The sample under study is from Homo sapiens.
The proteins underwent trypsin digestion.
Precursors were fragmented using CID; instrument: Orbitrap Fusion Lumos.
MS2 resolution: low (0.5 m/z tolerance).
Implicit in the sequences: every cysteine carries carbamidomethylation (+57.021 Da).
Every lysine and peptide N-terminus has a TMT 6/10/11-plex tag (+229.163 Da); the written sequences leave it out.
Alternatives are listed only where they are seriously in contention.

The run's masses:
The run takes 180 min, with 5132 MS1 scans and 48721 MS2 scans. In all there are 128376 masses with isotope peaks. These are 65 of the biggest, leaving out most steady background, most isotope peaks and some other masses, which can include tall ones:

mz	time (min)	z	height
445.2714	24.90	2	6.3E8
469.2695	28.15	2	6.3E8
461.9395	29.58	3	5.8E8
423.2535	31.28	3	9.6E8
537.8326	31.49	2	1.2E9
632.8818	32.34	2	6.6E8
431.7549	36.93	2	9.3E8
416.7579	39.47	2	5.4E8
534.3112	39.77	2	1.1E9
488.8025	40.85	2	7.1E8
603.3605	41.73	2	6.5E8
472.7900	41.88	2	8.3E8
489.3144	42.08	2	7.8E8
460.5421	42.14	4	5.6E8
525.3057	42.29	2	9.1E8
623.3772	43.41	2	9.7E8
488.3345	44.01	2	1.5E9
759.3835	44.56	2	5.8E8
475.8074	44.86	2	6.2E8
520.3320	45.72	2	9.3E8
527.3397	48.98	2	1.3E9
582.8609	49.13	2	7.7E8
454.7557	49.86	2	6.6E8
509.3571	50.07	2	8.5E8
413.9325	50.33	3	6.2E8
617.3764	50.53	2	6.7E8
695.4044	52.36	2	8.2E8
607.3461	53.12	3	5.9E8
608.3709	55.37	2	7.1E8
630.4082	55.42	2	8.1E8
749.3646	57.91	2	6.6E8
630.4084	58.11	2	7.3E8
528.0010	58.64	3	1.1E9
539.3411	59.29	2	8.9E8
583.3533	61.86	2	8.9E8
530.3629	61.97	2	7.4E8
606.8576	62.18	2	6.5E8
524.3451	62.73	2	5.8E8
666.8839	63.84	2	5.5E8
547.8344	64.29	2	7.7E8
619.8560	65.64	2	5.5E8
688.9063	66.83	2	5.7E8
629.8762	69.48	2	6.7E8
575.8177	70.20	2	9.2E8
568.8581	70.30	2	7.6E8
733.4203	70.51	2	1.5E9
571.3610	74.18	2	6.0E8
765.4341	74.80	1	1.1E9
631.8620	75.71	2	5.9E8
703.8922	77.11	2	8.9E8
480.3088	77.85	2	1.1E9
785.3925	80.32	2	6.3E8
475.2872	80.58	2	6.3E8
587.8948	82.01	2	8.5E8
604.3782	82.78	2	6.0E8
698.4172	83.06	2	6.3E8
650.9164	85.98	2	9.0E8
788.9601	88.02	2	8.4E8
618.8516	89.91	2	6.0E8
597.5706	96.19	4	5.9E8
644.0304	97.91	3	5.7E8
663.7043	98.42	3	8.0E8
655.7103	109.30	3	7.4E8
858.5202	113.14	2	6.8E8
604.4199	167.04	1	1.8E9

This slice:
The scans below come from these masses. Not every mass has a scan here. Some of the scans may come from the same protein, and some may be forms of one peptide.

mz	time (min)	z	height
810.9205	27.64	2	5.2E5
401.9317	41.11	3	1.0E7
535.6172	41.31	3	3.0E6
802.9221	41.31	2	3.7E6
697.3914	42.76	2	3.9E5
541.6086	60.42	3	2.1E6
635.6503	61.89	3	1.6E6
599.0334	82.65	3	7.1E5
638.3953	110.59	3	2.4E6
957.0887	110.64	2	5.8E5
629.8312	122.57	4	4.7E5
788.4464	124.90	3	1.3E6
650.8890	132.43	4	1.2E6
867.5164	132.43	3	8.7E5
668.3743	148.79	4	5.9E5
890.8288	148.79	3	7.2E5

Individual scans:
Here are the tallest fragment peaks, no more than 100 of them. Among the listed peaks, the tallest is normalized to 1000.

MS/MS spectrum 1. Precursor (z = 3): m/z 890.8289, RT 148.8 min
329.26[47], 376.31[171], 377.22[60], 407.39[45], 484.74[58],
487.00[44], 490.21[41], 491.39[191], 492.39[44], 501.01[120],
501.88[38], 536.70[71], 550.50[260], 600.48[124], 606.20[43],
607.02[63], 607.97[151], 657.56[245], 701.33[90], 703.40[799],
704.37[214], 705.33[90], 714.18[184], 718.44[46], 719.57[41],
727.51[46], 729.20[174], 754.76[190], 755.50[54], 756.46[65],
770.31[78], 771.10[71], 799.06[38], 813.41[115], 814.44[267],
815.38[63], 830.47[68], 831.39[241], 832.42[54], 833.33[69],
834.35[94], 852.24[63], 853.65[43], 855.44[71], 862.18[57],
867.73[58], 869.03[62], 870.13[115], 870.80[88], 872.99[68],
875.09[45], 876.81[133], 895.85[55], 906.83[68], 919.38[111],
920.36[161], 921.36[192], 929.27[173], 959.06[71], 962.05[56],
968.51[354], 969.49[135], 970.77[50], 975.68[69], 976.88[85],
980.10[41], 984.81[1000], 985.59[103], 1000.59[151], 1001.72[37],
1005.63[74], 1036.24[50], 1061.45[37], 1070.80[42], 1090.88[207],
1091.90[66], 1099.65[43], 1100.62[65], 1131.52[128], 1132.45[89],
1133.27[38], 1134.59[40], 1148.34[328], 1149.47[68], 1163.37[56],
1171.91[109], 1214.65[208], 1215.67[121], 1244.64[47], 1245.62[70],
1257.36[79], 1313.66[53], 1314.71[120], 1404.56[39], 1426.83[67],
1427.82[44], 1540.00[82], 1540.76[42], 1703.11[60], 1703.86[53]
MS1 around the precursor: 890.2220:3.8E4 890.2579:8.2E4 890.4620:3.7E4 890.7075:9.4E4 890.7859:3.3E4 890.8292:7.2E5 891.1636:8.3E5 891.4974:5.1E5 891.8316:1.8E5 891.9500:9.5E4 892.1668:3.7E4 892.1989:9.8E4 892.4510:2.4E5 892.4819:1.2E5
Fragment assignments:
| m/z | ion |
|---|---|
| 984.81 | b16++ |
| 703.40 | y4 |
| 968.51 | y6 |
| 1148.34 | b19++ |
| 814.44 | y5-NH3 |
| 550.50 | b9++ |
| 657.56 | b11++ or y15+++ |
| 831.39 | y5 |
| 704.37 | y4 M+1 |
| 1214.65 | b10 |
| 1090.88 | b18++ |
| 921.36 | y14++ |
| 491.39 | y2 |
| 714.18 | b12++ |
| 729.20 | y10++ |
| 376.31 | y1 |
| 607.97 | b10++ |
| 1000.59 | b8 |
| 969.49 | y6 M+1 |
| 1131.52 | y7 |
| 600.48 | b4 |
| 1215.67 | b10 M+1 |
| 501.01 | b8++ |
| 813.41 | y5-H2O |
| 1171.91 | y19++ |
| 701.33 | b5 |
| 1132.45 | y7 M+1 |
| 1540.00 | b13 |
| 830.47 | b6 |
| 1426.83 | b12 |
| 815.38 | y5-NH3 M+1 |
| 377.22 | y1 M+1 |
| 1703.11 | b14 |
| 484.74 | y6++ |
| 832.42 | y5 M+1 |
| 1313.66 | b11 |
| 1036.24 | y16++ |
| 1244.64 | y8 |
| 329.26 | b1 |
| 492.39 | y2 M+1 |
| 1427.82 | b12 M+1 |
| 1099.65 | b9 |
| 1001.72 | b8 M+1 |
What it could be:
  VTGLTEGLVDVILYHQPDDK	confident, 99%

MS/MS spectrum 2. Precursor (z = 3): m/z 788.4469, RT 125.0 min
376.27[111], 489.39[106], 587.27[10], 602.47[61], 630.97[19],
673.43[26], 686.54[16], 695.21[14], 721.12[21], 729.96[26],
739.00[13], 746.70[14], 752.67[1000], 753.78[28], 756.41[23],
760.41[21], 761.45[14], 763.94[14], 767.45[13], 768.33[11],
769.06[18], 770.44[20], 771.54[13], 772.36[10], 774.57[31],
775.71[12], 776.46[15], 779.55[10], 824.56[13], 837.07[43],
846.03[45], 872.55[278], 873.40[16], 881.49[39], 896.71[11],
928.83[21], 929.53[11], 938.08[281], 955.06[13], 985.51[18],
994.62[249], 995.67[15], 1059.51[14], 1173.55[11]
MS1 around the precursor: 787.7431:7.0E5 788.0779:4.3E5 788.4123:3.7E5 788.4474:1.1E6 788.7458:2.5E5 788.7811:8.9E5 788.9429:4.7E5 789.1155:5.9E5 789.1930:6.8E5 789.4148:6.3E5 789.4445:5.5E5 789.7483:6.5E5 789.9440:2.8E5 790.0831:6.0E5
Fragment assignments:
| m/z | ion |
|---|---|
| 938.08 | b15++ |
| 872.55 | b14-H2O++ |
| 376.27 | y1 |
| 489.39 | y2 |
| 602.47 | y3 |
| 846.03 | b13++ |
| 837.07 | b13-H2O++ |
| 881.49 | b14++ |
| 774.57 | y5 |
| 673.43 | y4 |
| 729.96 | b11-H2O++ |
| 775.71 | y5 M+1 |
What it could be:
  EALM[Oxidation]QQLNSESLTALLK	confident, 99%

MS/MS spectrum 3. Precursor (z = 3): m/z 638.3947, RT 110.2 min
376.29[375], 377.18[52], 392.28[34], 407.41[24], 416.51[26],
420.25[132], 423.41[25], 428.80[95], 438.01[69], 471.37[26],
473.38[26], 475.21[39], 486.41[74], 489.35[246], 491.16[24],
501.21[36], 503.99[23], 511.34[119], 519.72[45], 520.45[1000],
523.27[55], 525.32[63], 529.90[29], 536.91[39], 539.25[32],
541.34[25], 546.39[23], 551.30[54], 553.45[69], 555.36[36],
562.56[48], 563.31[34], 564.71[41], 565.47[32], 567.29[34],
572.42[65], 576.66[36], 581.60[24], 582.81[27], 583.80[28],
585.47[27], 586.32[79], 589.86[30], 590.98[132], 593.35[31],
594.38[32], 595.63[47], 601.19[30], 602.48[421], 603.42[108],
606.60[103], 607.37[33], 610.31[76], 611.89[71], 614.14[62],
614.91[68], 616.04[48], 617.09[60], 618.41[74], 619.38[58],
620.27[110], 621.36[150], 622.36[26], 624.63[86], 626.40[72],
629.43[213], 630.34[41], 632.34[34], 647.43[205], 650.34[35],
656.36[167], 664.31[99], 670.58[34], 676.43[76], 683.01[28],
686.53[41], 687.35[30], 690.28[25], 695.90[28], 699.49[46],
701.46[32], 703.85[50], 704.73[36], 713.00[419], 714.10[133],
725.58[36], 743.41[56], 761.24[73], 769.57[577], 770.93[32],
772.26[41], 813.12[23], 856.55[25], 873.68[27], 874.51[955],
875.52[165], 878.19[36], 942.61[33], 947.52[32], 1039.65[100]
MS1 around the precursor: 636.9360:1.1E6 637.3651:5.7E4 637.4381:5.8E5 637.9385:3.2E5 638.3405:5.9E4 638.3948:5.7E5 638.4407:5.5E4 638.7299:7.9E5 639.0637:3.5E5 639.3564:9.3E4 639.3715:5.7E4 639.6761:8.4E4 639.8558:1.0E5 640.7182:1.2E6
Fragment assignments:
| m/z | ion |
|---|---|
| 520.45 | y8++ |
| 874.51 | b6 |
| 769.57 | b13++ |
| 602.48 | y3 |
| 713.00 | b12++ |
| 376.29 | y1 |
| 489.35 | y2 |
| 647.43 | b11-H2O++ |
| 656.36 | b11++ |
| 875.52 | b6 M+1 |
| 511.34 | y8-H2O++ |
| 603.42 | y3 M+1 |
| 1039.65 | y8 |
| 377.18 | y1 M+1 |
| 942.61 | y7 |
| 701.46 | y4 |
What it could be:
  TSLETLPPGSVLLK	confident, 99%

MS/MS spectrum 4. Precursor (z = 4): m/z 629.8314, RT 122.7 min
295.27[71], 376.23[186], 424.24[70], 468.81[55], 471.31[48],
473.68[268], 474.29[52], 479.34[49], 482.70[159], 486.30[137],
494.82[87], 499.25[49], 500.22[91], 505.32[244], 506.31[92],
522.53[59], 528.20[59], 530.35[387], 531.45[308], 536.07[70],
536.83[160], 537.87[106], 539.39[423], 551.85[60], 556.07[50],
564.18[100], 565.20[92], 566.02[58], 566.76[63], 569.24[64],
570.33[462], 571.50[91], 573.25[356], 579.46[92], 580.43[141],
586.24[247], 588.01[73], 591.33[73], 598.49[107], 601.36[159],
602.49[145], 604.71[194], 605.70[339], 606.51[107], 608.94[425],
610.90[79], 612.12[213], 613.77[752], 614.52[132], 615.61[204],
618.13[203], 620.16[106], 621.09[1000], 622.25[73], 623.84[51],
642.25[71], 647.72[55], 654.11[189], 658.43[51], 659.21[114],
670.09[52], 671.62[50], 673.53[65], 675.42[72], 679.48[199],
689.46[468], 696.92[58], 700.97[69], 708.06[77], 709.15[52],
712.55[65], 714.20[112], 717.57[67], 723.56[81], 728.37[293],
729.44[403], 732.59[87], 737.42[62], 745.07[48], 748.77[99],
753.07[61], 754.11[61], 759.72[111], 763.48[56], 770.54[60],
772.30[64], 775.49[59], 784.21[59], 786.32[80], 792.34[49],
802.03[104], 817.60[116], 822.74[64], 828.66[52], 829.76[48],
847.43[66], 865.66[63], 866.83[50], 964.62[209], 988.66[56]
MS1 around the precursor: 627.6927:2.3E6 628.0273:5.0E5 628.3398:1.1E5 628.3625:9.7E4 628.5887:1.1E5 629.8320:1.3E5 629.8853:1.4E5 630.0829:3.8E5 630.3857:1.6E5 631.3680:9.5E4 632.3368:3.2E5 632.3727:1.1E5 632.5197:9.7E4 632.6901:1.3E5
Fragment assignments:
| m/z | ion |
|---|---|
| 689.46 | y10++ |
| 605.70 | b9++ |
| 728.37 | y4-H2O |
| 505.32 | y2 |
| 679.48 | b10++ |
| 654.11 | y9++ |
| 376.23 | y1 |
| 536.83 | y7++ |
| 601.36 | y3-NH3 |
| 580.43 | y8++ |
| 486.30 | y6++ |
| 506.31 | y2 M+1 |
| 847.43 | b6 |
What it could be:
  DFAANVYEAFSTPQQLEK	confident, 99%

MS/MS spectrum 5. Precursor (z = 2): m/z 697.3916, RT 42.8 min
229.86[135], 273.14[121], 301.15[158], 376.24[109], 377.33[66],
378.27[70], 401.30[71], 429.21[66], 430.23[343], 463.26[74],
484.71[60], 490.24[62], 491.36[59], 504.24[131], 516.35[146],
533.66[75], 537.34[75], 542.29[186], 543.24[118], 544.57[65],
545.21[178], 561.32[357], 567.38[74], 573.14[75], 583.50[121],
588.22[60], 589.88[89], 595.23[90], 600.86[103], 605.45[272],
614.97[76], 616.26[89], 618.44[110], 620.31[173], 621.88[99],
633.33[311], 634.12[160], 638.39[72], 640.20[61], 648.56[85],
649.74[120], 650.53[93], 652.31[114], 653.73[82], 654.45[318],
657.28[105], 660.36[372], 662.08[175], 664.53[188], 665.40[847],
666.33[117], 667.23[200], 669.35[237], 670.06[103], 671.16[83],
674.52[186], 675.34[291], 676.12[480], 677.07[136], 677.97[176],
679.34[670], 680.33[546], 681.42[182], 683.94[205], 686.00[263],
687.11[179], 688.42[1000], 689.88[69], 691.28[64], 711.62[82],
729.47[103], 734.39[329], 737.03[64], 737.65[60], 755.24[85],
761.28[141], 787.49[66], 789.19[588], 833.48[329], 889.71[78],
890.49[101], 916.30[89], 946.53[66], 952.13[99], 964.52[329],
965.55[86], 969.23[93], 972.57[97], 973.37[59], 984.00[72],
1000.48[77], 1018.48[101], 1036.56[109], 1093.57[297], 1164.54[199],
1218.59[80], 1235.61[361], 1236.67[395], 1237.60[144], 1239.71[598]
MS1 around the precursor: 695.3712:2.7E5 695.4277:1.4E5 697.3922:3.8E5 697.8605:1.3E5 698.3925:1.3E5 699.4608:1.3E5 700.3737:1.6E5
Fragment assignments:
| m/z | ion |
|---|---|
| 688.42 | prec-H2O++ |
| 660.36 | b4 |
| 561.32 | b3 |
| 430.23 | b2 |
| 964.52 | y6 |
| 734.39 | y4 |
| 833.48 | y5 |
| 1093.57 | y7 |
| 605.45 | y3 |
| 301.15 | b1 |
| 504.24 | y2 |
| 273.14 | a1 |
| 376.24 | y1 |
| 890.49 | b6 |
| 1018.48 | b7 |
| 965.55 | y6 M+1 |
| 1000.48 | b7-H2O |
| 946.53 | y6-H2O |
What it could be:
  AEMVETQK	confident, 99%

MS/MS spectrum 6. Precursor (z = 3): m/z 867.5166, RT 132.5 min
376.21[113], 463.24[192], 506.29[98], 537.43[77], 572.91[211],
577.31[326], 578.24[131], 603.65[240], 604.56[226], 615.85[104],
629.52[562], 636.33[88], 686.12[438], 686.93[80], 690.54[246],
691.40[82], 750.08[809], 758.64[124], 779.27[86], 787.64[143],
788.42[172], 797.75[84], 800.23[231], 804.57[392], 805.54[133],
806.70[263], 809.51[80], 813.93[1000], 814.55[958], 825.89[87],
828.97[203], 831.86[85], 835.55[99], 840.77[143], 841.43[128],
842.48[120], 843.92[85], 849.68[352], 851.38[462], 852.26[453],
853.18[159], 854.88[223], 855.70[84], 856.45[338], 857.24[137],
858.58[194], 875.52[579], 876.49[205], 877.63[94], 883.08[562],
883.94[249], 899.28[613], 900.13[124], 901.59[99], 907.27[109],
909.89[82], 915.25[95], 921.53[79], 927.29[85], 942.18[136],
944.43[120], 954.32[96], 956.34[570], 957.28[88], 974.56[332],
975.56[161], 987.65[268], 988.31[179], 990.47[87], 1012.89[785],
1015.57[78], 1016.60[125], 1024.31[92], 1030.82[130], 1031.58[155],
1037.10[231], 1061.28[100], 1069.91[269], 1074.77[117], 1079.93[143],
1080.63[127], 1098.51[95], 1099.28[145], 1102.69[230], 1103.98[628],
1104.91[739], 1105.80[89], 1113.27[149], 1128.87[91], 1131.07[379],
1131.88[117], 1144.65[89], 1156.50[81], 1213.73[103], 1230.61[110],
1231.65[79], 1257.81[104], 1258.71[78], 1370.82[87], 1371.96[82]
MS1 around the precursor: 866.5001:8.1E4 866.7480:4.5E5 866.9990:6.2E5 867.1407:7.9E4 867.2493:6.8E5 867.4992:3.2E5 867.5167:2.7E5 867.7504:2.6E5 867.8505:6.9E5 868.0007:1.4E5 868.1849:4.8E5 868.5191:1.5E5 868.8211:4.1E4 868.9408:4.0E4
Fragment assignments:
| m/z | ion |
|---|---|
| 813.93 | b11++ |
| 750.08 | b10++ |
| 1012.89 | b15++ |
| 899.28 | b13++ |
| 875.52 | y6 |
| 956.34 | b14++ |
| 629.52 | b8++ |
| 686.12 | b9++ |
| 804.57 | y5 |
| 849.68 | y14++ |
| 974.56 | y7 |
| 577.31 | y3 |
| 1069.91 | b16++ |
| 690.54 | y4 |
| 1102.69 | y8 |
| 572.91 | b7++ |
| 876.49 | y6 M+1 |
| 463.24 | y2 |
| 975.56 | y7 M+1 |
| 1113.27 | b17++ |
| 805.54 | y5 M+1 |
| 578.24 | y3 M+1 |
| 1016.60 | b5 |
| 376.21 | y1 |
| 1230.61 | y9 |
| 615.85 | y9++ |
| 1257.81 | b8 |
| 1128.87 | y17++ |
| 1144.65 | b7 |
| 1370.82 | b9 |
| 1371.96 | b9 M+1 |
| 691.40 | y4 M+1 |
| 1231.65 | y9 M+1 |
| 1258.71 | b8 M+1 |
| 537.43 | b6++ |
What it could be:
  DKNSLGAILQQVANLNSK	confident, 99%

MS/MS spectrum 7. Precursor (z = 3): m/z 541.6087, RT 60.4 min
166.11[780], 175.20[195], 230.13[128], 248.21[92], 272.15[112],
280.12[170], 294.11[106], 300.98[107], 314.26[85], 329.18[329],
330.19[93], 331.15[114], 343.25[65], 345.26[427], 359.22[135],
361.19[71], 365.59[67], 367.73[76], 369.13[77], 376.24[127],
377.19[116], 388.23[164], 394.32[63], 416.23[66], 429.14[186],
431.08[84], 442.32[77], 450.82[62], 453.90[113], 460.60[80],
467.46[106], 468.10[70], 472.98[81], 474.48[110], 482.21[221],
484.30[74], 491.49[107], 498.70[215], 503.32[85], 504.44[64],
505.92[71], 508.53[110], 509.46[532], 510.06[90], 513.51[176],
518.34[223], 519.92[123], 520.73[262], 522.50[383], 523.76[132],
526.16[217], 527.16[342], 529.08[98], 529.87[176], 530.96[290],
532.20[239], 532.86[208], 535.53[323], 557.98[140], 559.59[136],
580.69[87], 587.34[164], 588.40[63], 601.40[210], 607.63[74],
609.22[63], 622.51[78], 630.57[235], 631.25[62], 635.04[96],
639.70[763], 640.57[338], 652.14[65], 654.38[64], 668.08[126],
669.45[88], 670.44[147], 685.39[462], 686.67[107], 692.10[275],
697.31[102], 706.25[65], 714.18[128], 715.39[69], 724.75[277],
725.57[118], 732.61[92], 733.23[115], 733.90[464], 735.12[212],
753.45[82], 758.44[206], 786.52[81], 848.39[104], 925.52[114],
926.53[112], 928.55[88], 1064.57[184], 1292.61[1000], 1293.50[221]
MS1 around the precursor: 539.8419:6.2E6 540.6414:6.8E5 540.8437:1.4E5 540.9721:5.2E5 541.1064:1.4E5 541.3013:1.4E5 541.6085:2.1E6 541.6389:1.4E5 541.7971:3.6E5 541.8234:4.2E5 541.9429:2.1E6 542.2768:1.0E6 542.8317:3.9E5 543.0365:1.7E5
Fragment assignments:
| m/z | ion |
|---|---|
| 1292.61 | b9 |
| 166.11 | y2++ |
| 639.70 | y10++ |
| 685.39 | b4 |
| 345.26 | b1 |
| 535.53 | prec-H2O+++ |
| 724.75 | b10++ |
| 1293.50 | b9 M+1 |
| 498.70 | y8++ |
| 532.86 | b7++ |
| 175.20 | y1 |
| 1064.57 | b7 |
| 388.23 | y6++ |
| 331.15 | y2 |
| 848.39 | b5 |
| 314.26 | y2-NH3 |
| 503.32 | a2 |
What it could be:
  DWPGYSEIDRR	confident, 99%

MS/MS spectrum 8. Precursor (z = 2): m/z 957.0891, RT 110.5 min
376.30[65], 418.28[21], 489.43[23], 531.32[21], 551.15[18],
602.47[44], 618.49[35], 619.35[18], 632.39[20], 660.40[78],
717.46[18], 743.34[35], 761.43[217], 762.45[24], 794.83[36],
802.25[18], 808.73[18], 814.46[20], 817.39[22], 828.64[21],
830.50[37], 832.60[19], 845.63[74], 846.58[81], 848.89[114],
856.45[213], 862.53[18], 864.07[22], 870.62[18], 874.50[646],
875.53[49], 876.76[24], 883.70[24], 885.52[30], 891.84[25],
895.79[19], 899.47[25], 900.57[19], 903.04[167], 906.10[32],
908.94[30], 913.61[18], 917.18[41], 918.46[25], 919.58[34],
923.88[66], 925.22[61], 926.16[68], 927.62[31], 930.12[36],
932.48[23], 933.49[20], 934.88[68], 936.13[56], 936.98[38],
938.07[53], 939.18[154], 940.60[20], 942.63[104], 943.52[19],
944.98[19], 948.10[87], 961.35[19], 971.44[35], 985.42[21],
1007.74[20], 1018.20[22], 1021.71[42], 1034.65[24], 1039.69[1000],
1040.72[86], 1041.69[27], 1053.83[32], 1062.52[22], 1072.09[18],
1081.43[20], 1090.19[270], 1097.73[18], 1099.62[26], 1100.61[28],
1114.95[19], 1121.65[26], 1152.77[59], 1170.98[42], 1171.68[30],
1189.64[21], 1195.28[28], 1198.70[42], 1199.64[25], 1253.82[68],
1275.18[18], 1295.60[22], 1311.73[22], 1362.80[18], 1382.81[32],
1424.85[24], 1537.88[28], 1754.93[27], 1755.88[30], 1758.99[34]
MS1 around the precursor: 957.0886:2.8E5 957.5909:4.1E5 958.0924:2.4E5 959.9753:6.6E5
Same neutral mass as scan 3, in a different charge state and at about the same time. Shared peaks include scan 3's b6, y1, y2, y3, y7 and y8.
Fragment assignments:
| m/z | ion |
|---|---|
| 1039.69 | y8 |
| 874.50 | b6 |
| 761.43 | b5 |
| 856.45 | b6-H2O |
| 942.63 | y7 |
| 948.10 | prec-H2O++ |
| 1040.72 | y8 M+1 |
| 846.58 | a6 |
| 660.40 | b4 |
| 845.63 | y6 |
| 1253.82 | y10 |
| 376.30 | y1 |
| 1152.77 | y9 |
| 875.53 | b6 M+1 |
| 602.47 | y3 |
| 1021.71 | y8-H2O |
| 743.34 | b5-H2O |
| 971.44 | b7 |
| 1382.81 | y11 |
| 1537.88 | b13 |
| 762.45 | b5 M+1 |
| 1424.85 | b12 |
| 489.43 | y2 |
| 1311.73 | b11 |
| 531.32 | b3 |
| 418.28 | b2 |
| 828.64 | y6-NH3 |
| 632.39 | a4 |
| 943.52 | y7 M+1 |
What it could be:
  TSLETLPPGSVLLK	confident, 99%

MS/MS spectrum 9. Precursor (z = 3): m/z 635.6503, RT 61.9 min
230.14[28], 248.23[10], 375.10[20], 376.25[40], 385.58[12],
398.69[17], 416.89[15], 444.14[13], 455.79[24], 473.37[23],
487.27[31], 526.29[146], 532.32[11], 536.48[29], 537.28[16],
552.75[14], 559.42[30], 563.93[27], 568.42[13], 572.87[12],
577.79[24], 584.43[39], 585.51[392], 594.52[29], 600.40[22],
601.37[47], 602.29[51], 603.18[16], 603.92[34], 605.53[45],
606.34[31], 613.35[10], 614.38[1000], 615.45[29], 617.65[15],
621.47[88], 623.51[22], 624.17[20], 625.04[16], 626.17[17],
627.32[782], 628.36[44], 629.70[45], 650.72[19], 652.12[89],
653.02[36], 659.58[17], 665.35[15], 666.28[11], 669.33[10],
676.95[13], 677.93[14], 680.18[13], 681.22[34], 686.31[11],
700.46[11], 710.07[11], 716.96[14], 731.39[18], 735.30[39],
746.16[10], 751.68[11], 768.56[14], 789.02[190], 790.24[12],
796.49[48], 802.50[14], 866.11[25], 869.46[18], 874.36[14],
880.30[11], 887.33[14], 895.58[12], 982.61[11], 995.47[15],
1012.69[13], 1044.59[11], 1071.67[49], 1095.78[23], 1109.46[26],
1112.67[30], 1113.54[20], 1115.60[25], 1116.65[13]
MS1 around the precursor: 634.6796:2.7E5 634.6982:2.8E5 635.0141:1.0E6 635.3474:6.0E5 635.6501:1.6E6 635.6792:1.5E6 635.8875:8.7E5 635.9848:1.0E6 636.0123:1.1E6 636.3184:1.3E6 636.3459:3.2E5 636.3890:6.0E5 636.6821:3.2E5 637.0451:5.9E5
Fragment assignments:
| m/z | ion |
|---|---|
| 585.51 | y10++ |
| 602.29 | b4-H2O |
| 796.49 | y7 |
| 735.30 | b5 |
| 603.92 | b9++ |
| 487.27 | y4 |
| 1109.46 | b8 |
| 866.11 | b14++ |
| 455.79 | y8++ |
| 600.40 | y5 |
| 603.18 | b4-H2O M+1 |
What it could be:
  GM[Oxidation]DADPYNPVLPTNR	probable, 90%

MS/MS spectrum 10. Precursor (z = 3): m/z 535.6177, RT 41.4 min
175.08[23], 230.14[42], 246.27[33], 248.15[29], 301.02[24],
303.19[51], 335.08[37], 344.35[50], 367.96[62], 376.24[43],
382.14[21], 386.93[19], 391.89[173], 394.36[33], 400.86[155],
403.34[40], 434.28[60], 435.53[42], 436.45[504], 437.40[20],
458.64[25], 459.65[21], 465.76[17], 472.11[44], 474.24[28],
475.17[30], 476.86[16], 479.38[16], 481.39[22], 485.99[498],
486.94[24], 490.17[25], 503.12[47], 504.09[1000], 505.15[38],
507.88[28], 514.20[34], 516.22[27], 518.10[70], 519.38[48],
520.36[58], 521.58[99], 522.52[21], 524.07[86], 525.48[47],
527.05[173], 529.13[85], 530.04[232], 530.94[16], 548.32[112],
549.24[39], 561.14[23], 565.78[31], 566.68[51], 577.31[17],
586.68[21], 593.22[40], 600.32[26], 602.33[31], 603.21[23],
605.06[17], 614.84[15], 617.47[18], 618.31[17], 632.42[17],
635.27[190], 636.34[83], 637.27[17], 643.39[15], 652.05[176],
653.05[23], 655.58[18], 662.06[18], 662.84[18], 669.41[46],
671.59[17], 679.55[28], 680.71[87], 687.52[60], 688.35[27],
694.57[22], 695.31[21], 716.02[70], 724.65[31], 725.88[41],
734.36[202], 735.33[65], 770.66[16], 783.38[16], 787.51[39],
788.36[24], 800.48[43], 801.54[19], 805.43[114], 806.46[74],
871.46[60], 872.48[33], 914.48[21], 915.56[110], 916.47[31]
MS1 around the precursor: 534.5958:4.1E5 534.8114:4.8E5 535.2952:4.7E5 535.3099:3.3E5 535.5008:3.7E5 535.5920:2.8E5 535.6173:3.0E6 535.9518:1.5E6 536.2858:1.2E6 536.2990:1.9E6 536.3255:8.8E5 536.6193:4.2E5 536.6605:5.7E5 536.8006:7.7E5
Fragment assignments:
| m/z | ion |
|---|---|
| 436.45 | b6++ |
| 485.99 | b7++ |
| 734.36 | y7 |
| 635.27 | y6 |
| 652.05 | b10++ |
| 400.86 | b5++ |
| 805.43 | y8 |
| 548.32 | y5 |
| 680.71 | b11++ |
| 529.13 | b8++ |
| 636.34 | y6 M+1 |
| 806.46 | y8 M+1 |
| 735.33 | y7 M+1 |
| 871.46 | b6 |
| 434.28 | y4 |
| 303.19 | y3 |
| 669.41 | b4-H2O |
| 800.48 | b5 |
| 549.24 | y5 M+1 |
| 872.48 | b6 M+1 |
| 600.32 | b3 |
| 175.08 | y1 |
| 801.54 | b5 M+1 |
What it could be:
  NQQSLAVSNMGAR	confident, 99%

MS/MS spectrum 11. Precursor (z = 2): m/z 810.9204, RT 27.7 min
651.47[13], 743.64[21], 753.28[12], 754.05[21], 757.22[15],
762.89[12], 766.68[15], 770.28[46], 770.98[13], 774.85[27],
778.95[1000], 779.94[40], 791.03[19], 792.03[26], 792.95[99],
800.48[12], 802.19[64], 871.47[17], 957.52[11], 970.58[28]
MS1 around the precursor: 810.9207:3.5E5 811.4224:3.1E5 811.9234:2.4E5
Fragment assignments:
| m/z | ion |
|---|---|
| 802.19 | prec-H2O++ |
| 970.58 | b7 |
What it could be:
  NQQSLAVSNM[Oxidation]GAR	probable, 90%

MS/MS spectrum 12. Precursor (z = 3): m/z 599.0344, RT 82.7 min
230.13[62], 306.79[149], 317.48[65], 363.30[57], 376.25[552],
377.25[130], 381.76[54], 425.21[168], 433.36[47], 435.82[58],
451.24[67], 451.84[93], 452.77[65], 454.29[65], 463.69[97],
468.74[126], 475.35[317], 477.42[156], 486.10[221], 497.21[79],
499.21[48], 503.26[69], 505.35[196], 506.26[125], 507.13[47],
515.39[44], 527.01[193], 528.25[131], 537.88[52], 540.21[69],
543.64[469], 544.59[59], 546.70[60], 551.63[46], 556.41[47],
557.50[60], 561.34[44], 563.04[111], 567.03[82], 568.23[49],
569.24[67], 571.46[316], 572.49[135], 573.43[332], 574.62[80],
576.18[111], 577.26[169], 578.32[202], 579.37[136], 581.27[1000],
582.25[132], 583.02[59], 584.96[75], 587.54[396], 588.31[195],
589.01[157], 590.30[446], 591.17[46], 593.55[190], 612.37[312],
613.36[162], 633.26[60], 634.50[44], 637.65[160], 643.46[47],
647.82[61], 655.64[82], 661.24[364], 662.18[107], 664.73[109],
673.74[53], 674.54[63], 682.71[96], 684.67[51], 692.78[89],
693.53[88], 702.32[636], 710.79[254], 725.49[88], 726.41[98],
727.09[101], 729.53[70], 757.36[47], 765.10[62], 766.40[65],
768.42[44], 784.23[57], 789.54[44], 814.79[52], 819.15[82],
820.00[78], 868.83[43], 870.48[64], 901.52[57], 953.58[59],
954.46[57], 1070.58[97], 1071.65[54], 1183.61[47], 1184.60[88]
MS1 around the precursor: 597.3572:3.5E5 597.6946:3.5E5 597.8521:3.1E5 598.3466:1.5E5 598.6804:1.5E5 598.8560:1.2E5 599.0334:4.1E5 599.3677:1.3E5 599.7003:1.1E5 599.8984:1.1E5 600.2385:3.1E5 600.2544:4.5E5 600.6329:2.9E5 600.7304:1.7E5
Fragment assignments:
| m/z | ion |
|---|---|
| 376.25 | y1 |
| 661.24 | b10++ |
| 475.35 | y2 |
| 612.37 | y3 |
| 710.79 | b11++ |
| 486.10 | b7++ |
| 527.01 | b8-H2O++ |
| 577.26 | y8++ |
| 613.36 | y3 M+1 |
| 477.42 | b7-H2O++ |
| 306.79 | y3++ |
| 377.25 | y1 M+1 |
| 727.09 | y11++ |
| 1070.58 | b8 |
| 463.69 | y6++ |
| 725.49 | y4 |
| 870.48 | b6 |
| 435.82 | b6++ |
| 1071.65 | b8 M+1 |
| 643.46 | b4 |
| 757.36 | b5 |
| 1183.61 | b9 |
What it could be:
  LGQDNITVLHVK	probable, 85%
  something unlisted	unlikely, 15%

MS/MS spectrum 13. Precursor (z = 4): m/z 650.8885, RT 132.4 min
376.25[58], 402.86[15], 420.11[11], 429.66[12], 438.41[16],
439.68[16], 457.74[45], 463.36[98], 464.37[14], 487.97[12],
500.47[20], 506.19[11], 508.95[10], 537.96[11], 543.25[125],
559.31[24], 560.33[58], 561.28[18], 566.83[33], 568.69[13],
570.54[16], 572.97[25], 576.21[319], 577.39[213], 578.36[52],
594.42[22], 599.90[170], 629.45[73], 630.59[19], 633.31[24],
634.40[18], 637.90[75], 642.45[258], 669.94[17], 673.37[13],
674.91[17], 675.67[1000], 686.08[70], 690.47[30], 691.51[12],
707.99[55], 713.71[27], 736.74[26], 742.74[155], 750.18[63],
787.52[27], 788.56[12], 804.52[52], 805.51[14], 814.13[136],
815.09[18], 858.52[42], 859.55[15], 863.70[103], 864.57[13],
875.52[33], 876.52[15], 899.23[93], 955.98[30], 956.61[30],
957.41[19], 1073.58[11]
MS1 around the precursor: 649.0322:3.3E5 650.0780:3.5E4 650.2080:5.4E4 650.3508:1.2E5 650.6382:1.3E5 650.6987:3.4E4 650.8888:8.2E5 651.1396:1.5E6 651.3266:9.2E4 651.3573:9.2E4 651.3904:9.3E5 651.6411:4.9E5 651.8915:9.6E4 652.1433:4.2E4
Same neutral mass as scan 6, in a different charge state and at about the same time. Shared peaks include scan 6's b11++, b13++, y1, y2, y3, y4, y5 and y6.
Fragment assignments:
| m/z | ion |
|---|---|
| 577.39 | y3 |
| 814.13 | b11++ |
| 863.70 | b12++ |
| 463.36 | y2 |
| 899.23 | b13++ |
| 629.45 | b8++ |
| 686.08 | b9++ |
| 750.18 | b10++ |
| 376.25 | y1 |
| 560.33 | y3-NH3 |
| 578.36 | y3 M+1 |
| 804.52 | y5 |
| 858.52 | y6-NH3 |
| 875.52 | y6 |
| 690.47 | y4 |
| 787.52 | y5-NH3 |
| 572.97 | b7++ |
| 559.31 | y3-H2O |
| 561.28 | y3-NH3 M+1 |
| 859.55 | y6-NH3 M+1 |
| 876.52 | y6 M+1 |
| 464.37 | y2 M+1 |
| 805.51 | y5 M+1 |
| 691.51 | y4 M+1 |
What it could be:
  DKNSLGAILQQVANLNSK	confident, 99%

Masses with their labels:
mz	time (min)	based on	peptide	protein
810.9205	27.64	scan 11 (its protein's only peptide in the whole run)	NQQSLAVSNM[Oxidation]GAR	PTPN9 (rests on one peptide)
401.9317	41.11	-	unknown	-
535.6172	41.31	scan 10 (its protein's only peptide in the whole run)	NQQSLAVSNMGAR	PTPN9 (rests on one peptide)
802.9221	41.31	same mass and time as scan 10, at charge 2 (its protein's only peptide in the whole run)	NQQSLAVSNMGAR	PTPN9 (rests on one peptide)
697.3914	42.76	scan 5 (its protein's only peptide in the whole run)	AEMVETQK	MYO5C (rests on one peptide)
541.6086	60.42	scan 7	DWPGYSEIDRR	ELL2
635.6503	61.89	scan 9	GM[Oxidation]DADPYNPVLPTNR	RPAP3
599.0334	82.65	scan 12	LGQDNITVLHVK	ELL2
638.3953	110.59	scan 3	TSLETLPPGSVLLK	ELL2
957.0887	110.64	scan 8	TSLETLPPGSVLLK	ELL2
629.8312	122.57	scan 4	DFAANVYEAFSTPQQLEK	PEX3
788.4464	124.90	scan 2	EALM[Oxidation]QQLNSESLTALLK	PEX3
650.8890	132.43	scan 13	DKNSLGAILQQVANLNSK	ELL2
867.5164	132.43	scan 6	DKNSLGAILQQVANLNSK	ELL2
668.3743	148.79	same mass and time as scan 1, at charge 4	VTGLTEGLVDVILYHQPDDK	HNRNPR
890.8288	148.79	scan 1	VTGLTEGLVDVILYHQPDDK	HNRNPR

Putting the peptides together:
- Scans 2 and 4: 2 peptides of Peroxisomal biogenesis factor 3 (PEX3, P56589). These scans cover residues 78-94 and 356-373 of its 373 residues.
- Scans 3, 6, 7, 8, 12 and 13: 4 peptides of RNA polymerase II elongation factor ELL2 (ELL2, O00472). These scans cover residues 22-33, 237-254, 271-281 and 433-446 of its 640 residues.